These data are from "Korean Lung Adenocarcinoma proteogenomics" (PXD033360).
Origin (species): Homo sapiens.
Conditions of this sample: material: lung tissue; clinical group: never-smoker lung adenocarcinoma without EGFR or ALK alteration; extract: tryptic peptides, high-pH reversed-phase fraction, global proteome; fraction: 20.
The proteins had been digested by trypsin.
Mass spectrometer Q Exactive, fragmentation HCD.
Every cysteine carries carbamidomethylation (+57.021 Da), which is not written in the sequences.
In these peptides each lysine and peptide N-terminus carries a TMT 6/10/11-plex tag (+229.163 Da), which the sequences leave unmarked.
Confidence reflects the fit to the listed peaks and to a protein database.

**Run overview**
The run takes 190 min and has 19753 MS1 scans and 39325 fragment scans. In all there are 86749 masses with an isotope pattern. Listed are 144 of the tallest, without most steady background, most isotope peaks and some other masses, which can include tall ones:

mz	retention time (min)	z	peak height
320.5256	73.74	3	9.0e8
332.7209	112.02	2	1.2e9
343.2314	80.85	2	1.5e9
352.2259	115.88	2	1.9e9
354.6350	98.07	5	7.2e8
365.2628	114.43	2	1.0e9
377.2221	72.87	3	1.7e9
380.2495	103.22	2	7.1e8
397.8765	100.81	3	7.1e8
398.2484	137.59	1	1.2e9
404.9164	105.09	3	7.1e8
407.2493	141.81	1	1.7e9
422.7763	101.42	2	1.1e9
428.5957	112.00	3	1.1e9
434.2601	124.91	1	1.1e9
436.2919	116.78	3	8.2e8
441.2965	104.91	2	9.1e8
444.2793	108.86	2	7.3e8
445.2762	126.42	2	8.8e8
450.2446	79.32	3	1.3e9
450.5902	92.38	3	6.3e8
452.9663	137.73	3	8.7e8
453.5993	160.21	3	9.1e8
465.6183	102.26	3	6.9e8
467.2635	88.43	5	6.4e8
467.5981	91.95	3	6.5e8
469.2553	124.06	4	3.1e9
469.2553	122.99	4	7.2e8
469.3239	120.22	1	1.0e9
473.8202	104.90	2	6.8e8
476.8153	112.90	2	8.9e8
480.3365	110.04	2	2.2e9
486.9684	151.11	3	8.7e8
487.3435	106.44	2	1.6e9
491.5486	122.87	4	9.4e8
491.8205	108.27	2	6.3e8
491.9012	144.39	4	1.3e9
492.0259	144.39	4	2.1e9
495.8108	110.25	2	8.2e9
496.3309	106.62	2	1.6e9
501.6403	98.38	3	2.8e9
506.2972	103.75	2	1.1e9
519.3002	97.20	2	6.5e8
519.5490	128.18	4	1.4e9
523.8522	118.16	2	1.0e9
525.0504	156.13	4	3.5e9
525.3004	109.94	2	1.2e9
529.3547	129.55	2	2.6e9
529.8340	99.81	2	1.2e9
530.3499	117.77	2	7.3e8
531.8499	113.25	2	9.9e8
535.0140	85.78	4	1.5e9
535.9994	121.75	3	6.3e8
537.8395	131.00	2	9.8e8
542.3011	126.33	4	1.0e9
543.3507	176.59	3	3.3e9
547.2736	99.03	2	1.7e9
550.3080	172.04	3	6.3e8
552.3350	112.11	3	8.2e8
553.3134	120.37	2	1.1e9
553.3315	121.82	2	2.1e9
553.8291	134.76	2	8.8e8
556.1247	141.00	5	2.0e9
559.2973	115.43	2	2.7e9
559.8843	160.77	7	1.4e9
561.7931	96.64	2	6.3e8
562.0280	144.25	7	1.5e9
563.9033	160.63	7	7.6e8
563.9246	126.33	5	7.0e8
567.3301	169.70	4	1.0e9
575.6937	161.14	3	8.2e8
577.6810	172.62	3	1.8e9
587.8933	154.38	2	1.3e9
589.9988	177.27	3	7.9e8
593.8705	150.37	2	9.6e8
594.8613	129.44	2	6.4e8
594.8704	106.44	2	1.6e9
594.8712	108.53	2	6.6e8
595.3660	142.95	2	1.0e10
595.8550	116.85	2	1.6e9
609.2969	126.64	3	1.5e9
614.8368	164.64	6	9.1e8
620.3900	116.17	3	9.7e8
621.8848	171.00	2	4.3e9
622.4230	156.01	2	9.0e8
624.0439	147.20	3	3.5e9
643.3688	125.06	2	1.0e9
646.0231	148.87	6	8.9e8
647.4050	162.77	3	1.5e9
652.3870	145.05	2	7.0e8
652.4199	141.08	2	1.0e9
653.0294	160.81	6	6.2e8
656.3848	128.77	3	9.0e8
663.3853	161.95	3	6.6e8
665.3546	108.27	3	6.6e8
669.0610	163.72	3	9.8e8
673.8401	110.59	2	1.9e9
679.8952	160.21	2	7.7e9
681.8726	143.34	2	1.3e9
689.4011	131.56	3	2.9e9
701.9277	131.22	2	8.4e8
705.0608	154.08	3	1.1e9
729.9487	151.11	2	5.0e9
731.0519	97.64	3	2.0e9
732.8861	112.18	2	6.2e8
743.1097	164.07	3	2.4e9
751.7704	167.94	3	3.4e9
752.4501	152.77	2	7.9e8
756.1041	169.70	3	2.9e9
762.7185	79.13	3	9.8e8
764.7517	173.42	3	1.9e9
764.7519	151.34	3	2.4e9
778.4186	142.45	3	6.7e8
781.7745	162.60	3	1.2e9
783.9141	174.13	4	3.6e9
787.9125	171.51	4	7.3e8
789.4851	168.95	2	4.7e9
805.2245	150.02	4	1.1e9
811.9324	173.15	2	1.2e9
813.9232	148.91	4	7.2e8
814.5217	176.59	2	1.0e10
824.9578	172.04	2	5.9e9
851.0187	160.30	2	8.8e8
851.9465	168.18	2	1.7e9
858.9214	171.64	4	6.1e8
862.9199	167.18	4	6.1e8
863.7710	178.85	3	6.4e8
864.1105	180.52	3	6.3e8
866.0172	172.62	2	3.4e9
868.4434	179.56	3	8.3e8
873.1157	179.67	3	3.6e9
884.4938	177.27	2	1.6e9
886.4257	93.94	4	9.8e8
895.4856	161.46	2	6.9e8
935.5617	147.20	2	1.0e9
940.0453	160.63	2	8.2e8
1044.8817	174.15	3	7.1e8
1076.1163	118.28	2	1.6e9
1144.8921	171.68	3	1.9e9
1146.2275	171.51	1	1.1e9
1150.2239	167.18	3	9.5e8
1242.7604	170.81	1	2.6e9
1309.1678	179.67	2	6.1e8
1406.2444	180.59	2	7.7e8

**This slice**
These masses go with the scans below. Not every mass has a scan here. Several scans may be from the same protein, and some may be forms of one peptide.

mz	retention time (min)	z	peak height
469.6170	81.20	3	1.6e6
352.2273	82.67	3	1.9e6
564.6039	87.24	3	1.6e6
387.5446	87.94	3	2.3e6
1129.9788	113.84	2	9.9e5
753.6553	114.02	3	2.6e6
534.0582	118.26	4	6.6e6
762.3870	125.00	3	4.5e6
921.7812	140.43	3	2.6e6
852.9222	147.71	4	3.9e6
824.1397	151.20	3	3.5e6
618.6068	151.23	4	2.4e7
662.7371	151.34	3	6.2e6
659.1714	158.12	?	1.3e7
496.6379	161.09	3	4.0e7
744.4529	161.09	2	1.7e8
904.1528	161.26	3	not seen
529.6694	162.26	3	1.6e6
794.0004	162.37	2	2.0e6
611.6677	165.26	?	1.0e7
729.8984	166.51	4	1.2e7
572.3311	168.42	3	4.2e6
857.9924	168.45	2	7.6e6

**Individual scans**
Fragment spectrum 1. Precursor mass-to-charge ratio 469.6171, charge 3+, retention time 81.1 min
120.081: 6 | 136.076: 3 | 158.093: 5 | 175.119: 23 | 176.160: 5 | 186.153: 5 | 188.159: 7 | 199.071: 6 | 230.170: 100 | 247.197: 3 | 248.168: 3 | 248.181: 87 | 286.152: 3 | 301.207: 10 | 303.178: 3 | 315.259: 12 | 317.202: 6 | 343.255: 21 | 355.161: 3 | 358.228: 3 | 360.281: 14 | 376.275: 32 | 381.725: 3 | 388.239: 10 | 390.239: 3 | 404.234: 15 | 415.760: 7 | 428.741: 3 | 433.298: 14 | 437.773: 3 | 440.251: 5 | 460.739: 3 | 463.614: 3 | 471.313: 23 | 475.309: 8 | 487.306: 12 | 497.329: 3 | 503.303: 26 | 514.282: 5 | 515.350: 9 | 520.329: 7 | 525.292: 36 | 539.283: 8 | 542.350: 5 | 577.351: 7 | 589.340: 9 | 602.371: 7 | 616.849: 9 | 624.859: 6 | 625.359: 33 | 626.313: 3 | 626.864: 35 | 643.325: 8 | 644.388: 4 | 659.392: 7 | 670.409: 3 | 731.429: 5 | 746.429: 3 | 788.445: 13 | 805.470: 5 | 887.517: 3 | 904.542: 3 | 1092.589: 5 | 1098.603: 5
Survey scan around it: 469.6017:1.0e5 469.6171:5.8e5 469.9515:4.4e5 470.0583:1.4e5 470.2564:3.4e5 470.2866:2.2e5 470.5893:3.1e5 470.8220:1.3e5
Peptide: SSVVGSERK (prob. 0.99)
From: NF-kappa-B essential modulator (IKBKG, Q9Y6K9)
Explained peaks: cleaved tag = 230.17, b1 = 317.20, y1 = 376.28, b2 = 404.23, parent-H2O+++ = 463.61, a3 = 475.31, b3 = 503.30, y2-NH3 = 515.35, b4 = 602.37, y3-NH3 = 644.39, b5 = 659.39, y4-NH3 = 731.43, b6 = 746.43, y5-NH3 = 788.45, y5 = 805.47, y6-NH3 = 887.52, y6 = 904.54

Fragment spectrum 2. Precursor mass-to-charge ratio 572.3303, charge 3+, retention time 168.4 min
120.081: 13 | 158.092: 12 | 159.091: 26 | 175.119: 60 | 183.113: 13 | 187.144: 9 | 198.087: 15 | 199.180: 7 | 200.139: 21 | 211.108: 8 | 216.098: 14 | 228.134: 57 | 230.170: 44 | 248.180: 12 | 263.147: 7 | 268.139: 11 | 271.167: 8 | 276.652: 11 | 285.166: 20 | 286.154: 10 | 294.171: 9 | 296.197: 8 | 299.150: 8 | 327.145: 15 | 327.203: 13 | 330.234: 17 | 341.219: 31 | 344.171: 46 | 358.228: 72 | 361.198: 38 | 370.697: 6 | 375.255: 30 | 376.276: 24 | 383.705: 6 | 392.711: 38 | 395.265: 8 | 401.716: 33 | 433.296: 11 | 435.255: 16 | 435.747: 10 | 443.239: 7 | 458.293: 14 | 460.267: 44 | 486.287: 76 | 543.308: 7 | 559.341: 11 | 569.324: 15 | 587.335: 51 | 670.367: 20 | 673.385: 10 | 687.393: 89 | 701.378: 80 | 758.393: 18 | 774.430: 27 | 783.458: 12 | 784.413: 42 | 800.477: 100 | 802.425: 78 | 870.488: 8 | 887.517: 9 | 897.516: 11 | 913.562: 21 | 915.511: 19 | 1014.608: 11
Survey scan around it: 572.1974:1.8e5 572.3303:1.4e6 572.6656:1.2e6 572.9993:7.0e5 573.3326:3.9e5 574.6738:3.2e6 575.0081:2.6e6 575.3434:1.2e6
Peptide: QQTNTLLNLVWR (prob. 0.99)
From: Ubiquitin-protein ligase E3C (UBE3C, Q15386)
Explained peaks: y1-NH3 = 158.09, imm W = 159.09, y1 = 175.12, int(TN-H2O) = 198.09, int(LN-CO) = 200.14, int(TN) = 216.10, int(LN) = 228.13, cleaved tag = 230.17, int(VW) = 286.15, int(NLV) = 327.20, a1 = 330.23, int(LLN) = 341.22, y2-NH3 = 344.17, b1 = 358.23, y2 = 361.20, y3-NH3 = 443.24, a2 = 458.29, y3 = 460.27, b2 = 486.29, a3 = 559.34, b3-H2O = 569.32, b3 = 587.34, y5-NH3 = 670.37, a4 = 673.39, y5 = 687.39, b4 = 701.38, a5 = 774.43, y6-NH3 = 783.46, b5-H2O = 784.41, y6 = 800.48, b5 = 802.43, a6 = 887.52, y7 = 913.56, b6 = 915.51, y8 = 1014.61

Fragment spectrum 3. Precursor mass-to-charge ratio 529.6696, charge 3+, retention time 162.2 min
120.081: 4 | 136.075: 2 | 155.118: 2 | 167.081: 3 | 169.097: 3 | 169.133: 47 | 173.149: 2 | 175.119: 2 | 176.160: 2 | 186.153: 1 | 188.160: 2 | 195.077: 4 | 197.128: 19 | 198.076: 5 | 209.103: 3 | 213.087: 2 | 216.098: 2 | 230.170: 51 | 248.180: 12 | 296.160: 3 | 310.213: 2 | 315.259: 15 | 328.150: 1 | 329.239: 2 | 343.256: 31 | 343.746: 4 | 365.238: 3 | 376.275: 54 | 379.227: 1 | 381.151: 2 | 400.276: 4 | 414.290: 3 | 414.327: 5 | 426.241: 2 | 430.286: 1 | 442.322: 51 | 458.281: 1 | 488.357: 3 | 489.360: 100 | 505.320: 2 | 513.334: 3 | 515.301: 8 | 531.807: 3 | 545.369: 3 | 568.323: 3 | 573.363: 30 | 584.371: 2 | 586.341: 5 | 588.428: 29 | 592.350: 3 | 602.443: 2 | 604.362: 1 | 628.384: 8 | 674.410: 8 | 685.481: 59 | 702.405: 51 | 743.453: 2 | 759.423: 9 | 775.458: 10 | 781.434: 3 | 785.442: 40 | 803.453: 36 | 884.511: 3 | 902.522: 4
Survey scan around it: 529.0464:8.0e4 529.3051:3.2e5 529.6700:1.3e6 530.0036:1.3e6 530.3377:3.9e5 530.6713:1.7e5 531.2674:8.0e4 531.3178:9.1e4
Peptide: IVMETVPVLK (prob. 0.99)
From: NF-kappa-B essential modulator (IKBKG, Q9Y6K9)
Explained peaks: int(VP-CO) = 169.13, int(VP) = 197.13, cleaved tag = 230.17, int(PVL) = 310.21, a1 = 315.26, b1 = 343.26, y1 = 376.28, a2 = 414.33, b2 = 442.32, y2 = 489.36, a3 = 545.37, b3 = 573.36, y3 = 588.43, a4 = 674.41, y4 = 685.48, b4 = 702.41, a5 = 775.46, b5-H2O = 785.44, b5 = 803.45, b6-H2O = 884.51, b6 = 902.52

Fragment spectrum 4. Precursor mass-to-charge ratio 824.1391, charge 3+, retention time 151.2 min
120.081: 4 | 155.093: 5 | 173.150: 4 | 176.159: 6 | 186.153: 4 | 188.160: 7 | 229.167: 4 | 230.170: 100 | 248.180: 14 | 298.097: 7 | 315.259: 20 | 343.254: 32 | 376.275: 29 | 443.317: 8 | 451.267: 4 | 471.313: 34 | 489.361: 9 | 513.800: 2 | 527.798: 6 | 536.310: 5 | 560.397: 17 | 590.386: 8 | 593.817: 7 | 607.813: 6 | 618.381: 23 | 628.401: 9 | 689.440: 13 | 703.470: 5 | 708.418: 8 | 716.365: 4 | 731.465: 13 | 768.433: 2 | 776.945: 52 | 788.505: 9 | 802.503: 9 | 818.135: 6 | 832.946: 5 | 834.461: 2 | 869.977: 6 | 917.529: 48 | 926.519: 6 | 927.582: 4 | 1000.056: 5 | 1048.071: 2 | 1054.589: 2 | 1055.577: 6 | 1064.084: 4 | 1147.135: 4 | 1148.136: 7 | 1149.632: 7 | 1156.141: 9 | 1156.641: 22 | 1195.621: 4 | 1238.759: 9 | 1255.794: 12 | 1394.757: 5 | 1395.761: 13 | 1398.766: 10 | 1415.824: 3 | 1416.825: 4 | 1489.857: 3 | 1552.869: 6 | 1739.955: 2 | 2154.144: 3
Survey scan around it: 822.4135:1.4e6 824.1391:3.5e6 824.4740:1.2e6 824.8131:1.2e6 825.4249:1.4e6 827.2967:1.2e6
Peptide: LQFIADHCPTLRVEALK via the M+1 peak (prob. 0.99)
From: COP9 signalosome complex subunit 1 (GPS1, Q13098)
Explained peaks: imm F = 120.08, cleaved tag = 230.17, int(HC) = 298.10, a1 = 315.26, b1 = 343.25, y1 = 376.28, a2 = 443.32, b2 = 471.31, y2 = 489.36, b7++ = 527.80, y3 = 560.40, a3 = 590.39, b8++ = 607.81, b3 = 618.38, y9++ = 628.40, y4 = 689.44, a4 = 703.47, y10++ = 708.42, b4 = 731.47, y11-NH3++ = 768.43, y11++ = 776.95, y5 = 788.51, b5 = 802.50, parent-NH3+++ = 818.14, b12-NH3++ = 832.95, y12++ = 834.46, y13++ = 869.98, b6 = 917.53, y14++ = 926.52, y6-NH3 = 927.58, y15++ = 1000.06, b7 = 1054.59, y16-NH3++ = 1055.58, y16++ = 1064.08, y9-NH3 = 1238.76, y9 = 1255.79, y10 = 1415.82, y10 iso1 = 1416.83

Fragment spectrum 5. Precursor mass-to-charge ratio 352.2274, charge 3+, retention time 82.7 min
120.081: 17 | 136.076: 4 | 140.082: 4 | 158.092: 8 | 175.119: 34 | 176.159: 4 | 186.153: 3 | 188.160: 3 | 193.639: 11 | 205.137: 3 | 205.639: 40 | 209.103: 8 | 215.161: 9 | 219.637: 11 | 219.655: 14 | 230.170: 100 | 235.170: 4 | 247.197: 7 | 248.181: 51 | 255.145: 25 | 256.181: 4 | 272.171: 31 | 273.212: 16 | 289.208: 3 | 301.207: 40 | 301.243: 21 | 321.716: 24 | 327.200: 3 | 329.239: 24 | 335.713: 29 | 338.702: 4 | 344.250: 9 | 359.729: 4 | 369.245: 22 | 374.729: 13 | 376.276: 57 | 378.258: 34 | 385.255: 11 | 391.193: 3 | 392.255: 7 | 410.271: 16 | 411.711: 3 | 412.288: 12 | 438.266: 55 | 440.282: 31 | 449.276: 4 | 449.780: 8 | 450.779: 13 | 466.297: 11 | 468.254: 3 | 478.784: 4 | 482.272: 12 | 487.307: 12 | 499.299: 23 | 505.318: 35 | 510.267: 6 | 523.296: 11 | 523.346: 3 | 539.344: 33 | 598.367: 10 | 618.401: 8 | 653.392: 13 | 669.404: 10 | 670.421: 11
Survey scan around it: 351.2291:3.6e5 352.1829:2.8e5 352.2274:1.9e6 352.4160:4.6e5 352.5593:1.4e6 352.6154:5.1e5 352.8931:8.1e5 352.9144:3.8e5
Peptide: RAVNLPR (prob. 0.99)
From: Phosphatidylinositol 4-phosphate 3-kinase C2 domain-containing subunit alpha (PIK3C2A, O00443)
Explained peaks: y1-NH3 = 158.09, y1 = 175.12, b1++ = 193.64, cleaved tag = 230.17, y2-NH3 = 255.15, y2 = 272.17, b4-NH3++ = 327.20, b4++ = 335.71, y3 = 385.26, b5++ = 392.26, b2-NH3 = 440.28, y4-NH3 = 482.27, y4 = 499.30, y5 = 598.37, b4-NH3 = 653.39, y6 = 669.40, b4 = 670.42

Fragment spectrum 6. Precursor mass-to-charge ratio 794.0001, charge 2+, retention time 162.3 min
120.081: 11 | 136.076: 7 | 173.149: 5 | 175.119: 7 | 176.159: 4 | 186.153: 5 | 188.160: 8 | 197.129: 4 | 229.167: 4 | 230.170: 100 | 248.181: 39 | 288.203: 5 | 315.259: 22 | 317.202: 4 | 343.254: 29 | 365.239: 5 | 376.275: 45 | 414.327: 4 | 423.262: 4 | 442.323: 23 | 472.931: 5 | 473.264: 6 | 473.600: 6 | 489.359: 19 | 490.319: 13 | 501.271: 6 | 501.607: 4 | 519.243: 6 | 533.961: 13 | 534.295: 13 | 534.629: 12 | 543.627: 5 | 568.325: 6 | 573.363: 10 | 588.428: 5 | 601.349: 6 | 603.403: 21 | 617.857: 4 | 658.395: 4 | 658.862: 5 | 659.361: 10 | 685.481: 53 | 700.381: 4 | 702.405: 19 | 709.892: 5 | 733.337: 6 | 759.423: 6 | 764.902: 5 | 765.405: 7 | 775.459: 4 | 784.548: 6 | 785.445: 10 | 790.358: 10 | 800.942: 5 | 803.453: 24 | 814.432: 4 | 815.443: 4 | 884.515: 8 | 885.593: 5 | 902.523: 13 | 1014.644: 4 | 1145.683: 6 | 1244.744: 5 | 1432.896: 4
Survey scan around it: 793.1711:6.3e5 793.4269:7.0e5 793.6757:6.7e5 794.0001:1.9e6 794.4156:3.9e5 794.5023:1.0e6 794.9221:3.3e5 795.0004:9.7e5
The same neutral mass as scan 3, in a different charge state and at about the same time. Shared peaks include scan 3's b3, b4, b5, b6, y1, y2, y3 and y4.
Peptide: IVMETVPVLK (prob. 0.99)
From: NF-kappa-B essential modulator (IKBKG, Q9Y6K9)
Explained peaks: int(VP) = 197.13, cleaved tag = 230.17, a1 = 315.26, b1 = 343.25, y1 = 376.28, a2 = 414.33, b2 = 442.32, y2 = 489.36, b3 = 573.36, y3 = 588.43, y4 = 685.48, b4 = 702.41, a5 = 775.46, y5 = 784.55, b5-H2O = 785.45, b5 = 803.45, b6-H2O = 884.52, y6 = 885.59, b6 = 902.52, y7 = 1014.64, y8 = 1145.68, y9 = 1244.74

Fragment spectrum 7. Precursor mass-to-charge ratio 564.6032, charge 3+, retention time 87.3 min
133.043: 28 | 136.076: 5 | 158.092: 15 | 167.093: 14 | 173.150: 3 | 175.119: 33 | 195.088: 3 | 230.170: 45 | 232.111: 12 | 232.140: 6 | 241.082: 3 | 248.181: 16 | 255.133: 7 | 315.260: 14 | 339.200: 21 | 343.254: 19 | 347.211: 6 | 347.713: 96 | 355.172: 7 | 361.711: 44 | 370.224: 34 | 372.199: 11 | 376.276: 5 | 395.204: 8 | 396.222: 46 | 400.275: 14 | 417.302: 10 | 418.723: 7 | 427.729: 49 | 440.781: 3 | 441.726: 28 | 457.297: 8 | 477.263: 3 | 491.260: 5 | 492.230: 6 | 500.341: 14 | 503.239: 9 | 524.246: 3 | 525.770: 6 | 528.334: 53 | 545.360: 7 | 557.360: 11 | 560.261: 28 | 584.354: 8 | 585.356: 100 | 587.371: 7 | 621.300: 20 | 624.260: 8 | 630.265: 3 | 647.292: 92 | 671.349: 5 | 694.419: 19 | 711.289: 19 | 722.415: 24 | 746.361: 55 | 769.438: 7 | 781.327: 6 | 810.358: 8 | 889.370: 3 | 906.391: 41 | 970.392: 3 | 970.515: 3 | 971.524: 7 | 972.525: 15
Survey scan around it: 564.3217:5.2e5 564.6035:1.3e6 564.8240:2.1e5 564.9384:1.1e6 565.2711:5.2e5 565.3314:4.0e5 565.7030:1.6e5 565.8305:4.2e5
Peptide: IGQGHCVSGM(+15.99)GMGR (prob. 0.70) or IGQGHCVSGMGM(+15.99)GR (prob. 0.30)
Positional isomers that this scan does not fully resolve.
From: Fibrillin-1 (FBN1, P35555)
Explained peaks (first sequence): imm C(cam) = 133.04, y1-NH3 = 158.09, y1 = 175.12, cleaved tag = 230.17, y2 = 232.14, a1 = 315.26, b1 = 343.25, b5++ = 361.71, b2 = 400.28, b6++ = 441.73, b7++ = 491.26, a3 = 500.34, y5-CH4SO = 503.24, b8-H2O++ = 525.77, b3 = 528.33, a4 = 557.36, y6-CH4SO = 560.26, b4 = 585.36, y6 = 624.26, y7-CH4SO = 647.29, a5 = 694.42, y7 = 711.29, b5 = 722.42, y8-CH4SO = 746.36, y8 = 810.36, y9-CH4SO = 906.39, y9 = 970.39

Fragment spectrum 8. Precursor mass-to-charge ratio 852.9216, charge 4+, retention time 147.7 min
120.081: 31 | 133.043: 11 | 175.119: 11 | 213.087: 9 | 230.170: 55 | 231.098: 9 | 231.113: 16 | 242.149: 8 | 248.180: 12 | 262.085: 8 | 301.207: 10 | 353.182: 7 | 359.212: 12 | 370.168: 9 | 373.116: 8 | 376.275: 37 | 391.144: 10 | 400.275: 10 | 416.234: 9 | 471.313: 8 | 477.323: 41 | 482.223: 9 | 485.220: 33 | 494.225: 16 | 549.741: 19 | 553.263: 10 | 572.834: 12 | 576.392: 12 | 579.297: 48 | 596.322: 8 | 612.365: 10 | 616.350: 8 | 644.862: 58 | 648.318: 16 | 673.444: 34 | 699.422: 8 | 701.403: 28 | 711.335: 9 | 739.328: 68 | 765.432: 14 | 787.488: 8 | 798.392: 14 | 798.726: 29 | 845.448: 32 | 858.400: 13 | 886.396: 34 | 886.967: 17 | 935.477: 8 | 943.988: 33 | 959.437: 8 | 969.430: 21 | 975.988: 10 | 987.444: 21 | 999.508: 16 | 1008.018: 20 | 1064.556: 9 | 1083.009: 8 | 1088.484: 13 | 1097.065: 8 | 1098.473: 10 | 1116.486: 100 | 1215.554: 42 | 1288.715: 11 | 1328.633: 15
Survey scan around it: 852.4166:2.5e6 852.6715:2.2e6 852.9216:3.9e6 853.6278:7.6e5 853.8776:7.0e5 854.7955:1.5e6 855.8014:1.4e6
Peptide: EGYCFTEVLQNM(+15.99)CQIGSSNRNPVTK via the M+2 peak (prob. 0.98)
From: Fibrillin-1 (FBN1, P35555)
Explained peaks: imm F = 120.08, imm C(cam) = 133.04, int(TE-H2O) = 213.09, cleaved tag = 230.17, int(TE) = 231.10, int(LQ) = 242.15, int(NM(+15.99)) = 262.09, b1 = 359.21, y1 = 376.28, b2 = 416.23, y2 = 477.32, y8++ = 572.83, y3 = 576.39, b3 = 579.30, y9++ = 616.35, y10++ = 644.86, y4 = 673.44, y11++ = 701.40, a4 = 711.34, b4 = 739.33, y12++ = 765.43, y5 = 787.49, y13++ = 845.45, a5 = 858.40, b5 = 886.40, y15-CH4SO++ = 943.99, b6-H2O = 969.43, y15++ = 975.99, b6 = 987.44, a7 = 1088.48, b7-H2O = 1098.47, b7 = 1116.49, b8 = 1215.55, y10 = 1288.72, b9 = 1328.63

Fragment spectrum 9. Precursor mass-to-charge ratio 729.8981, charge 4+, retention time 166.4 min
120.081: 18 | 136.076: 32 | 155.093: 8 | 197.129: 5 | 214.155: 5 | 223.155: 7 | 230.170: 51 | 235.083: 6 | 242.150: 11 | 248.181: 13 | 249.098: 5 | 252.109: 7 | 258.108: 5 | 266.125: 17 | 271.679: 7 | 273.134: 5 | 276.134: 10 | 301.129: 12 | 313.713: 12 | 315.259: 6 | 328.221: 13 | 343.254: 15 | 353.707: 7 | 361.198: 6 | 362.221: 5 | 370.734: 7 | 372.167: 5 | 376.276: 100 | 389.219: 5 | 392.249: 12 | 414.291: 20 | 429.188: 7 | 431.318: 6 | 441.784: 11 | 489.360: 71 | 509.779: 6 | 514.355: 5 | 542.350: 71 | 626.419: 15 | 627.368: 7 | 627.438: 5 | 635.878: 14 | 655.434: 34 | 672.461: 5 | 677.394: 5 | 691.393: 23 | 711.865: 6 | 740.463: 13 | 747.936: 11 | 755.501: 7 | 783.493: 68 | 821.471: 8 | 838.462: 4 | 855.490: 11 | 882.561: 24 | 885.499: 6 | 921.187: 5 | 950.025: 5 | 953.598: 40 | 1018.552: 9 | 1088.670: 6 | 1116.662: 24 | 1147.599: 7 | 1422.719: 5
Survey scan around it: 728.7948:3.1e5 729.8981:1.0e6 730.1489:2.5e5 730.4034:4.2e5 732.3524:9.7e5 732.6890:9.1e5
Peptide: LAQLQVAYHQLFQEYDNHIK (prob. 0.99)
From: NF-kappa-B essential modulator (IKBKG, Q9Y6K9)
Explained peaks: imm F = 120.08, imm Y = 136.08, int(QL-CO) = 214.16, cleaved tag = 230.17, int(QL) = 242.15, int(NH) = 252.11, int(QE) = 258.11, int(HQ) = 266.13, int(YH-CO) = 273.13, int(FQ) = 276.13, int(YH) = 301.13, y3++ = 313.71, a1 = 315.26, b1 = 343.25, y4-NH3++ = 362.22, y4++ = 370.73, int(AYH) = 372.17, y1 = 376.28, int(QLF) = 389.22, b2 = 414.29, int(YHQ) = 429.19, y2 = 489.36, y6++ = 509.78, a3 = 514.36, b3 = 542.35, y3 = 626.42, b9++ = 627.37, a4 = 627.44, b4 = 655.43, b10++ = 691.39, y9++ = 711.87, y4 = 740.46, b11++ = 747.94, a5 = 755.50, b5 = 783.49, b12++ = 821.47, y5-NH3 = 838.46, y5 = 855.49, b6 = 882.56, b13++ = 885.50, b14++ = 950.03, b7 = 953.60, y6 = 1018.55, a8 = 1088.67, b8 = 1116.66, y7 = 1147.60, y9 = 1422.72

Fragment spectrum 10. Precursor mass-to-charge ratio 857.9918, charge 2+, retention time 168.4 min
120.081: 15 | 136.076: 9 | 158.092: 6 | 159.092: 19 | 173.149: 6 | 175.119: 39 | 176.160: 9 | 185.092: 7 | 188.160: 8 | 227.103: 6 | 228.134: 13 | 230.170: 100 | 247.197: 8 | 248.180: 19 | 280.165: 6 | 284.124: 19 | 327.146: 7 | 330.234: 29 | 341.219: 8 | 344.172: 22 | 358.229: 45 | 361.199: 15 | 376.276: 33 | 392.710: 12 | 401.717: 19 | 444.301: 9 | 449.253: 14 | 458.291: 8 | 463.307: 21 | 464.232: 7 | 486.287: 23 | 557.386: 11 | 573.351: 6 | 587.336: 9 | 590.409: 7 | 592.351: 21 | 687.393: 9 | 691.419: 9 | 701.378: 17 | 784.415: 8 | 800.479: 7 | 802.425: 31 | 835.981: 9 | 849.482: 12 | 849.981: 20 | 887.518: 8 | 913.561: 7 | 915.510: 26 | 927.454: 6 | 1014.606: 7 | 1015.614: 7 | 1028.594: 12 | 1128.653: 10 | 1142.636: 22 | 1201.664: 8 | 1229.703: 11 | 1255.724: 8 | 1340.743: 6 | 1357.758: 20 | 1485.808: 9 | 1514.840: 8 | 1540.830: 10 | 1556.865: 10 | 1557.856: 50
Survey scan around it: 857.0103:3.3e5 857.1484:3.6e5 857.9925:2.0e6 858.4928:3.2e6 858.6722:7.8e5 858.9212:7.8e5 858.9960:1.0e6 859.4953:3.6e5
Same neutral mass as scan 2, in a different charge state and at about the same time. Recurring here: scan 2's b5, b6, y1, y2, y5, y6, y7 and y8.
Peptide: QQTNTLLNLVWR (prob. 0.99)
From: Ubiquitin-protein ligase E3C (UBE3C, Q15386)
Explained peaks: y1-NH3 = 158.09, imm W = 159.09, y1 = 175.12, int(LN) = 228.13, cleaved tag = 230.17, a1 = 330.23, int(LLN) = 341.22, y2-NH3 = 344.17, b1 = 358.23, y2 = 361.20, a2 = 458.29, b2 = 486.29, y4 = 573.35, b3 = 587.34, y5 = 687.39, b4 = 701.38, b5-H2O = 784.42, y6 = 800.48, b5 = 802.43, parent-NH3++ = 849.48, parent-NH3++ iso1 = 849.98, a6 = 887.52, y7 = 913.56, b6 = 915.51, y8 = 1014.61, y8 iso1 = 1015.61, b7 = 1028.59, y9 = 1128.65, b8 = 1142.64, y10 = 1229.70, b9 = 1255.72, y11-NH3 = 1340.74, y11 = 1357.76

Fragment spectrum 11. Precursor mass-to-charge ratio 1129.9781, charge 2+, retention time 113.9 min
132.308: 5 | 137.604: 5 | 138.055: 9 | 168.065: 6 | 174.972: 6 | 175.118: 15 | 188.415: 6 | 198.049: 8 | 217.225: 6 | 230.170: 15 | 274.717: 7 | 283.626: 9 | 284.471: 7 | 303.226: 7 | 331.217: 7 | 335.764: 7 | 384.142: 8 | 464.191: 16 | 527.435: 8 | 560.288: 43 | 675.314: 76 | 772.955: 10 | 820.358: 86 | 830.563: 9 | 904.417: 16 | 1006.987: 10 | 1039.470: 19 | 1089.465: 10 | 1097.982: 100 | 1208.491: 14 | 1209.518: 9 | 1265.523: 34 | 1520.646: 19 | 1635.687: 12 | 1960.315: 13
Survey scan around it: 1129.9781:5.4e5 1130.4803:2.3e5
Peptide: TNDDQTM(+15.99)CLDINECER (prob. 0.99)
From: Fibrillin-1 (FBN1, P35555)
Explained peaks: y1 = 175.12, cleaved tag = 230.17, a1 = 303.23, b1 = 331.22, y3 = 464.19, b3 = 560.29, b4 = 675.31, y6 = 820.36, b6 = 904.42, parent-CH4SO++ = 1097.98, y9 = 1208.49, y12-CH4SO = 1520.65

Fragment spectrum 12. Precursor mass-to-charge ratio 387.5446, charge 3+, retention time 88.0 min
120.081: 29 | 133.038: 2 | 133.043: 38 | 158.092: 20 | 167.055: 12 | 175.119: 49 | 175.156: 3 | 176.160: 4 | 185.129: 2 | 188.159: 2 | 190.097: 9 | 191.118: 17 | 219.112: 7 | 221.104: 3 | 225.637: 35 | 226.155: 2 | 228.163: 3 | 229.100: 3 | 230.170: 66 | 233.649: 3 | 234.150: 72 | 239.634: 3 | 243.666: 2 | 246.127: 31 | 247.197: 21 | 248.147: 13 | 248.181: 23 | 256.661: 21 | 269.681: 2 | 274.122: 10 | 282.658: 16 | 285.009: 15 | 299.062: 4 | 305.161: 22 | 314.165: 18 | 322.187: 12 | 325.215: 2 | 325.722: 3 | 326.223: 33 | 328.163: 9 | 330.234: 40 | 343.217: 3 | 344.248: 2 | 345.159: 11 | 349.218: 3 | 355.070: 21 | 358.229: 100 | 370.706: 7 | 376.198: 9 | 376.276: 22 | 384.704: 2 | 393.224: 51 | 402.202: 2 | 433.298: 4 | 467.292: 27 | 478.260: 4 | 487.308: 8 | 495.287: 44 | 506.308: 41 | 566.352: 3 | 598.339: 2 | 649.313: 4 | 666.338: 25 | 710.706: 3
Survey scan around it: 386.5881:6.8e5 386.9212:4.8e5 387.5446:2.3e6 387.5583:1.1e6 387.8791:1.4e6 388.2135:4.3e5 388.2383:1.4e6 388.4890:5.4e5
Peptide: QHCLAFR (prob. 0.99)
From: Ubiquitin-protein ligase E3C (UBE3C, Q15386)
Explained peaks: imm F = 120.08, imm C(cam) = 133.04, y1-NH3 = 158.09, y1 = 175.12, int(LA) = 185.13, int(AF-CO) = 191.12, int(AF) = 219.11, cleaved tag = 230.17, b2-NH3++ = 239.63, int(CL-CO) = 246.13, b2++ = 248.15, int(CL) = 274.12, y2-NH3 = 305.16, y2 = 322.19, b3++ = 328.16, a1 = 330.23, int(CLA) = 345.16, b1 = 358.23, y3-NH3 = 376.20, b4++ = 384.70, y3 = 393.22, y6++ = 402.20, a2 = 467.29, b2-NH3 = 478.26, b2 = 495.29, y4 = 506.31, y5-NH3 = 649.31, y5 = 666.34

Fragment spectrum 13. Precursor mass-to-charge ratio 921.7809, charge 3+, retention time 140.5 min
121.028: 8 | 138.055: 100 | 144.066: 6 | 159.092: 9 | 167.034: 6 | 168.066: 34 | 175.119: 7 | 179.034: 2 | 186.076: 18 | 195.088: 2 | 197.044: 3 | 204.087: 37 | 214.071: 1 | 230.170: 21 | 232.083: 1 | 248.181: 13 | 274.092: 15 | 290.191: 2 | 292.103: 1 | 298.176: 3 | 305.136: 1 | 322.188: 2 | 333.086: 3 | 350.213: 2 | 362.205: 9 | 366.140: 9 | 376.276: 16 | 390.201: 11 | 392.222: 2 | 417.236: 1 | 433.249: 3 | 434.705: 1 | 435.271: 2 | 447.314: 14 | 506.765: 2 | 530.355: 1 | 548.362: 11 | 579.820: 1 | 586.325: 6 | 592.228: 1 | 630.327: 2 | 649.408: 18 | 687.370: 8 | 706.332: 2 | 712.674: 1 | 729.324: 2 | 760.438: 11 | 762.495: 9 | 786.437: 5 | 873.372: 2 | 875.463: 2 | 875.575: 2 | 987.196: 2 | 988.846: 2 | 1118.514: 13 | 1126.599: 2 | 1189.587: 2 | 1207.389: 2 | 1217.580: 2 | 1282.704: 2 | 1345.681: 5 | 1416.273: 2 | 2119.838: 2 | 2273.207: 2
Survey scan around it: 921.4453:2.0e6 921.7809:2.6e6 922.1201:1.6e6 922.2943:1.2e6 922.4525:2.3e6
Peptide: CPVTVCGDVHGQFHDLM(+15.99)ELFR via the M+1 peak (prob. 0.90)
From: Serine/threonine-protein phosphatase 2A catalytic subunit alpha isoform (PPP2CA, P67775) (or a close relative)
Explained peaks: y1 = 175.12, cleaved tag = 230.17, y2 = 322.19, a1 = 362.21, b1 = 390.20, y3 = 435.27, b3 = 586.33, b4 = 687.37, b11++ = 706.33, y6-CH4SO = 760.44, b5 = 786.44, y7-CH4SO = 875.46, b8 = 1118.51, a9 = 1189.59, b9 = 1217.58

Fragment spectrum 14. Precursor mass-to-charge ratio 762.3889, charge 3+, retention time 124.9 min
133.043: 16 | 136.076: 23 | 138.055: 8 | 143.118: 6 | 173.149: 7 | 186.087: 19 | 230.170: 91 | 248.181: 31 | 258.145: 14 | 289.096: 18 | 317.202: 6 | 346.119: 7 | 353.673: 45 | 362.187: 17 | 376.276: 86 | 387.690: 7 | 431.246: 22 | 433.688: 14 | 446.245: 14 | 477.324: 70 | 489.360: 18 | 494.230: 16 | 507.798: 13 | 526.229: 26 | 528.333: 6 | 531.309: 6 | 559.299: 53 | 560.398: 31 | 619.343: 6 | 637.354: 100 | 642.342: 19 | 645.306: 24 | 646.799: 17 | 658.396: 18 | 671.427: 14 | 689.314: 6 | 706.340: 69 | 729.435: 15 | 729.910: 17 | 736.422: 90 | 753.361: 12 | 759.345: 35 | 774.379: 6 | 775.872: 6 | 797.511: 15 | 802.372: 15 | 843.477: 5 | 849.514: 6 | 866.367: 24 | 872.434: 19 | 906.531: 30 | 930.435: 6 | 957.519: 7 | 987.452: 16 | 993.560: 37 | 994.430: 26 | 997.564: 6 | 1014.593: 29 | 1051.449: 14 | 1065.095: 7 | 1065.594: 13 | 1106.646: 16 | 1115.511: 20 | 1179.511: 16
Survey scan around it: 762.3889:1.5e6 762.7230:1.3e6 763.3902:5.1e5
Peptide: SNQM(+15.99)CQGQLSGIVCTK (prob. 0.99)
From: Fibrillin-1 (FBN1, P35555)
Explained peaks: imm C(cam) = 133.04, int(QG) = 186.09, cleaved tag = 230.17, int(LSG) = 258.15, int(CQ) = 289.10, b1 = 317.20, int(CQG) = 346.12, y1 = 376.28, b2 = 431.25, y2 = 477.32, a3 = 531.31, b3 = 559.30, y3-H2O = 619.34, y3 = 637.35, b4-CH4SO = 642.34, b4-NH3 = 689.31, b4 = 706.34, y4 = 736.42, b5-CH4SO = 802.37, y5 = 849.51, b5 = 866.37, y6 = 906.53, b6-CH4SO = 930.44, b7-CH4SO = 987.45, y7 = 993.56, b6 = 994.43, b7 = 1051.45, y8 = 1106.65, b8-CH4SO = 1115.51, b8 = 1179.51

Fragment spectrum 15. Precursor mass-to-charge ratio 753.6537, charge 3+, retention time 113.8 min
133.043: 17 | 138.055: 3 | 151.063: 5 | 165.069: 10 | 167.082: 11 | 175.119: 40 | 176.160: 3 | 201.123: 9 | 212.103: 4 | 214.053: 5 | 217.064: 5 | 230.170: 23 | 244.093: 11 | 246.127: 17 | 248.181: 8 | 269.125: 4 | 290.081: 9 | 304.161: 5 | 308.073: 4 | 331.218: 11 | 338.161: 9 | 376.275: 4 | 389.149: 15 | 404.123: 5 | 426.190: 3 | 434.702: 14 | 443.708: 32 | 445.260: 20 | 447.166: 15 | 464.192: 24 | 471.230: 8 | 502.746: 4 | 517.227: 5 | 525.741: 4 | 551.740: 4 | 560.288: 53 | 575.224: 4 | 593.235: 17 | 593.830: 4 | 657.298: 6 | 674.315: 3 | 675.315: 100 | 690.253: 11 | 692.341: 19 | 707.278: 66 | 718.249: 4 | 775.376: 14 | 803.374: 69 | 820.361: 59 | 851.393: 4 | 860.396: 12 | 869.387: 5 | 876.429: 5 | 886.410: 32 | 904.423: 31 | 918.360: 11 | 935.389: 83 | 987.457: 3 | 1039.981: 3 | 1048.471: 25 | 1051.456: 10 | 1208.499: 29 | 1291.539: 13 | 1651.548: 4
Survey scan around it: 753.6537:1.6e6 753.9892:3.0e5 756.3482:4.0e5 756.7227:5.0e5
The same neutral mass as scan 11, in a different charge state and at about the same time. Recurring here: scan 11's b1, b3, b4, b6, y1, y3, y6 and y9.
Peptide: TNDDQTM(+15.99)CLDINECER (prob. 0.99)
From: Fibrillin-1 (FBN1, P35555)
Explained peaks: imm C(cam) = 133.04, y1 = 175.12, cleaved tag = 230.17, int(DQ) = 244.09, int(EC) = 290.08, y2 = 304.16, int(M(+15.99)C) = 308.07, b1 = 331.22, int(CLD) = 389.15, int(NEC) = 404.12, b2 = 445.26, y3-NH3 = 447.17, y3 = 464.19, b3 = 560.29, y4-H2O = 575.22, y4 = 593.24, b4-H2O = 657.30, b4 = 675.32, y5-NH3 = 690.25, y5 = 707.28, a5 = 775.38, b5 = 803.37, y6 = 820.36, a6 = 876.43, b6-H2O = 886.41, b6 = 904.42, y7-NH3 = 918.36, y7 = 935.39, b7-CH4SO = 987.46, y8 = 1048.47, b7 = 1051.46, y9 = 1208.50, y10-CH4SO = 1291.54

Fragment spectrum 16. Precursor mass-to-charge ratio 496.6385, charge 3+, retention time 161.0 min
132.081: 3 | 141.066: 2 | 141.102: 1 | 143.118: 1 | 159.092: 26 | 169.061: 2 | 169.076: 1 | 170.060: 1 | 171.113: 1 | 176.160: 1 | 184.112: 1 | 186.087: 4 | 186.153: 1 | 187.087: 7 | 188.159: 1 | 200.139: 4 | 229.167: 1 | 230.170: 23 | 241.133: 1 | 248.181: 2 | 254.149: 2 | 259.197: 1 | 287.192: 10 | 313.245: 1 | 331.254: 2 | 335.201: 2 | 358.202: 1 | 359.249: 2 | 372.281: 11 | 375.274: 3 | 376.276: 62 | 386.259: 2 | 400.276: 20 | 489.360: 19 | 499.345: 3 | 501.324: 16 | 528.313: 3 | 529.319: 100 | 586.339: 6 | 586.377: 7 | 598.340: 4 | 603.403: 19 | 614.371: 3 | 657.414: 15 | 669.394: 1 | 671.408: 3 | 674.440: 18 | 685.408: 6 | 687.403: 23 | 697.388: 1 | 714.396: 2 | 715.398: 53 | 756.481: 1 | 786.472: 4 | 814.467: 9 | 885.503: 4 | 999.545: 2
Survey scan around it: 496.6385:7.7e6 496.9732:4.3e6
Peptide: GLEWVANIK (prob. 0.99)
From: Immunoglobulin heavy variable 3-7 (IGHV3-7, P01780)
Explained peaks: int(VA-CO) = 143.12, imm W = 159.09, int(VA) = 171.11, int(AN) = 186.09, cleaved tag = 230.17, a1 = 259.20, b1 = 287.19, y1-NH3 = 359.25, a2 = 372.28, y1 = 376.28, b2 = 400.28, y2 = 489.36, a3 = 501.32, b3 = 529.32, y3-NH3 = 586.38, y3 = 603.40, y4-NH3 = 657.41, y4 = 674.44, a4 = 687.40, b4-H2O = 697.39, b4 = 715.40, y5-NH3 = 756.48, a5 = 786.47, b5 = 814.47, b6 = 885.50, b7 = 999.55

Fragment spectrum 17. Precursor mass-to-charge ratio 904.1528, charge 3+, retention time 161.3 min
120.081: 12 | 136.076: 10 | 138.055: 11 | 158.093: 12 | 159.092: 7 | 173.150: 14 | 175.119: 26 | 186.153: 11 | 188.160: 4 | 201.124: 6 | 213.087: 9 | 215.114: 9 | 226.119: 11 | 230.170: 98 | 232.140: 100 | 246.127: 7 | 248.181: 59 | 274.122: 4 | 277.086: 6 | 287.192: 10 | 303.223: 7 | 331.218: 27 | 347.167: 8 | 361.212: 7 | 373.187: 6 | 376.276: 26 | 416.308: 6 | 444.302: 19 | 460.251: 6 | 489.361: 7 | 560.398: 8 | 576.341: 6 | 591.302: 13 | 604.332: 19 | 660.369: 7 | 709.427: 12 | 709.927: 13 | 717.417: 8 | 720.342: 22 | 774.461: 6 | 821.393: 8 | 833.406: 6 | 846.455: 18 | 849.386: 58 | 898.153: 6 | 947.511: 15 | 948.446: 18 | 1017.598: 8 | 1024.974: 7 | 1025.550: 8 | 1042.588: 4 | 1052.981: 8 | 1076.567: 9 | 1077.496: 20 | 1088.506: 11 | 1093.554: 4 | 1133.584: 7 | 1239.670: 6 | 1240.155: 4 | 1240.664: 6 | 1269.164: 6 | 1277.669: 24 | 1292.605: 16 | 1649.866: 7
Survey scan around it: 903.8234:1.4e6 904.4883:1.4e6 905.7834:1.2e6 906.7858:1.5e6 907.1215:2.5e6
Peptide: TICIETIKGTCWQTVIDGR via the M+1 peak (prob. 0.99)
From: Fibrillin-1 (FBN1, P35555)
Explained peaks: y1-NH3 = 158.09, imm W = 159.09, y1 = 175.12, y2-NH3 = 215.11, cleaved tag = 230.17, y2 = 232.14, a1 = 303.22, b1 = 331.22, y3 = 347.17, a2 = 416.31, b2 = 444.30, y4 = 460.25, a3 = 576.34, b3 = 604.33, y6 = 660.37, b8++ = 709.43, b8++ iso1 = 709.93, b4 = 717.42, b5 = 846.46, parent-NH3+++ = 898.15, b6 = 947.51, b13++ = 1025.55, b7-H2O = 1042.59, y17++ = 1133.58, b17++ = 1239.67, y11 = 1292.61, y12 = 1649.87

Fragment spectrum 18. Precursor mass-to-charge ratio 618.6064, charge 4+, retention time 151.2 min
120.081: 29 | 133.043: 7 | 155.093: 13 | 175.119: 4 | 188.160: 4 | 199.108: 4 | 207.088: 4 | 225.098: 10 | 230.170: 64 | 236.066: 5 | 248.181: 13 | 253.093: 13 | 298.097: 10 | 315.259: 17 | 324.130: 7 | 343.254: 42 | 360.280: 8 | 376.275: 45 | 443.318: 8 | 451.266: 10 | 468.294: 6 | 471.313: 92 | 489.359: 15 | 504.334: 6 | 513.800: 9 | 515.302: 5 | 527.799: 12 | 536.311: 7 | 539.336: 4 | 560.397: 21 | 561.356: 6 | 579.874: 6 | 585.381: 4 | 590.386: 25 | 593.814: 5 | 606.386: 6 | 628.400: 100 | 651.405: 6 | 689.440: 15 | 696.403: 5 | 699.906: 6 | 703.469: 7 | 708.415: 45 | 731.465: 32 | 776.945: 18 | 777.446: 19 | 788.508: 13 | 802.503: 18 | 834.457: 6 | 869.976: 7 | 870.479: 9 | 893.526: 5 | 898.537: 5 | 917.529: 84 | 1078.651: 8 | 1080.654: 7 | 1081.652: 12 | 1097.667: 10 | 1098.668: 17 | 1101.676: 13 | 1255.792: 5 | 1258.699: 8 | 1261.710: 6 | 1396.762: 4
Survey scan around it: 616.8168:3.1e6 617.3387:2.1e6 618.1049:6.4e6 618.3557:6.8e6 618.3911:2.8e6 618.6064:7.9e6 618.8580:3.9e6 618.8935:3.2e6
Peptide: LQFIADHCPTLRVEALK via the M+2 peak (prob. 0.99)
From: COP9 signalosome complex subunit 1 (GPS1, Q13098)
Explained peaks: imm F = 120.08, imm C(cam) = 133.04, int(PT) = 199.11, int(DH-CO) = 225.10, cleaved tag = 230.17, int(DH) = 253.09, int(HC) = 298.10, a1 = 315.26, int(ADH) = 324.13, b1 = 343.25, y1 = 376.28, a2 = 443.32, int(PTLR) = 468.29, b2 = 471.31, y2 = 489.36, b7++ = 527.80, y3 = 560.40, y8++ = 579.87, a3 = 590.39, y9++ = 628.40, y4 = 689.44, int(PTLRVE) = 696.40, y10-NH3++ = 699.91, a4 = 703.47, y10++ = 708.42, b4 = 731.47, y11++ = 776.95, y11++ iso1 = 777.45, y5 = 788.51, b5 = 802.50, y12++ = 834.46, y13++ = 869.98, y13++ iso1 = 870.48, b6 = 917.53, y9 = 1255.79

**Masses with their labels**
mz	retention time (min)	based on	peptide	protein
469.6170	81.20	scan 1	SSVVGSERK	IKBKG
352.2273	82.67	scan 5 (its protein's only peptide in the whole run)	RAVNLPR	PIK3C2A (rests on one peptide)
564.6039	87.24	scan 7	IGQGHCVSGM(+15.99)GMGR (site uncertain)	FBN1
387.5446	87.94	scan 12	QHCLAFR	UBE3C
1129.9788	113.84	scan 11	TNDDQTM(+15.99)CLDINECER	FBN1
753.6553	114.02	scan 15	TNDDQTM(+15.99)CLDINECER	FBN1
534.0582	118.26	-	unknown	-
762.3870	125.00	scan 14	SNQM(+15.99)CQGQLSGIVCTK	FBN1
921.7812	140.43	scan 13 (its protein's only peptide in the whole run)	CPVTVCGDVHGQFHDLM(+15.99)ELFR via the M+1 peak	PPP2CA (or a close relative) (rests on one peptide)
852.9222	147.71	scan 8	EGYCFTEVLQNM(+15.99)CQIGSSNRNPVTK via the M+2 peak	FBN1
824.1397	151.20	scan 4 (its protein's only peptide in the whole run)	LQFIADHCPTLRVEALK via the M+1 peak	GPS1 (rests on one peptide)
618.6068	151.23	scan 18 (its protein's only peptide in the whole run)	LQFIADHCPTLRVEALK via the M+2 peak	GPS1 (rests on one peptide)
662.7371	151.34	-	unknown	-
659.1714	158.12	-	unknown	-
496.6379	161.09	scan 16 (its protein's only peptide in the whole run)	GLEWVANIK	IGHV3-7 (rests on one peptide)
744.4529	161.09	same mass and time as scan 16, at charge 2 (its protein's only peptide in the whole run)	GLEWVANIK	IGHV3-7 (rests on one peptide)
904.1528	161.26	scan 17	TICIETIKGTCWQTVIDGR via the M+1 peak	FBN1
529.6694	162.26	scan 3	IVMETVPVLK	IKBKG
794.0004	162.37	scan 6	IVMETVPVLK	IKBKG
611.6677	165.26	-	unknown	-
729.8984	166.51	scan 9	LAQLQVAYHQLFQEYDNHIK	IKBKG
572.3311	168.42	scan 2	QQTNTLLNLVWR	UBE3C
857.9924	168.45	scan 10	QQTNTLLNLVWR	UBE3C

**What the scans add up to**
- Scans 1, 3, 6 and 9: 3 peptides of NF-kappa-B essential modulator (IKBKG, Q9Y6K9). These scans cover residues 227-255 and 293-302 of its 419 residues.
- Scans 2, 10 and 12: 2 peptides of Ubiquitin-protein ligase E3C (UBE3C, Q15386). These scans cover residues 403-414 and 934-940 of its 1083 residues.
- Scans 7, 8, 11, 14, 15 and 17: 5 peptides of Fibrillin-1 (FBN1, P35555). These scans cover residues 191-206, 843-861, 1882-1897, 2336-2360 and 2681-2694 of its 2871 residues.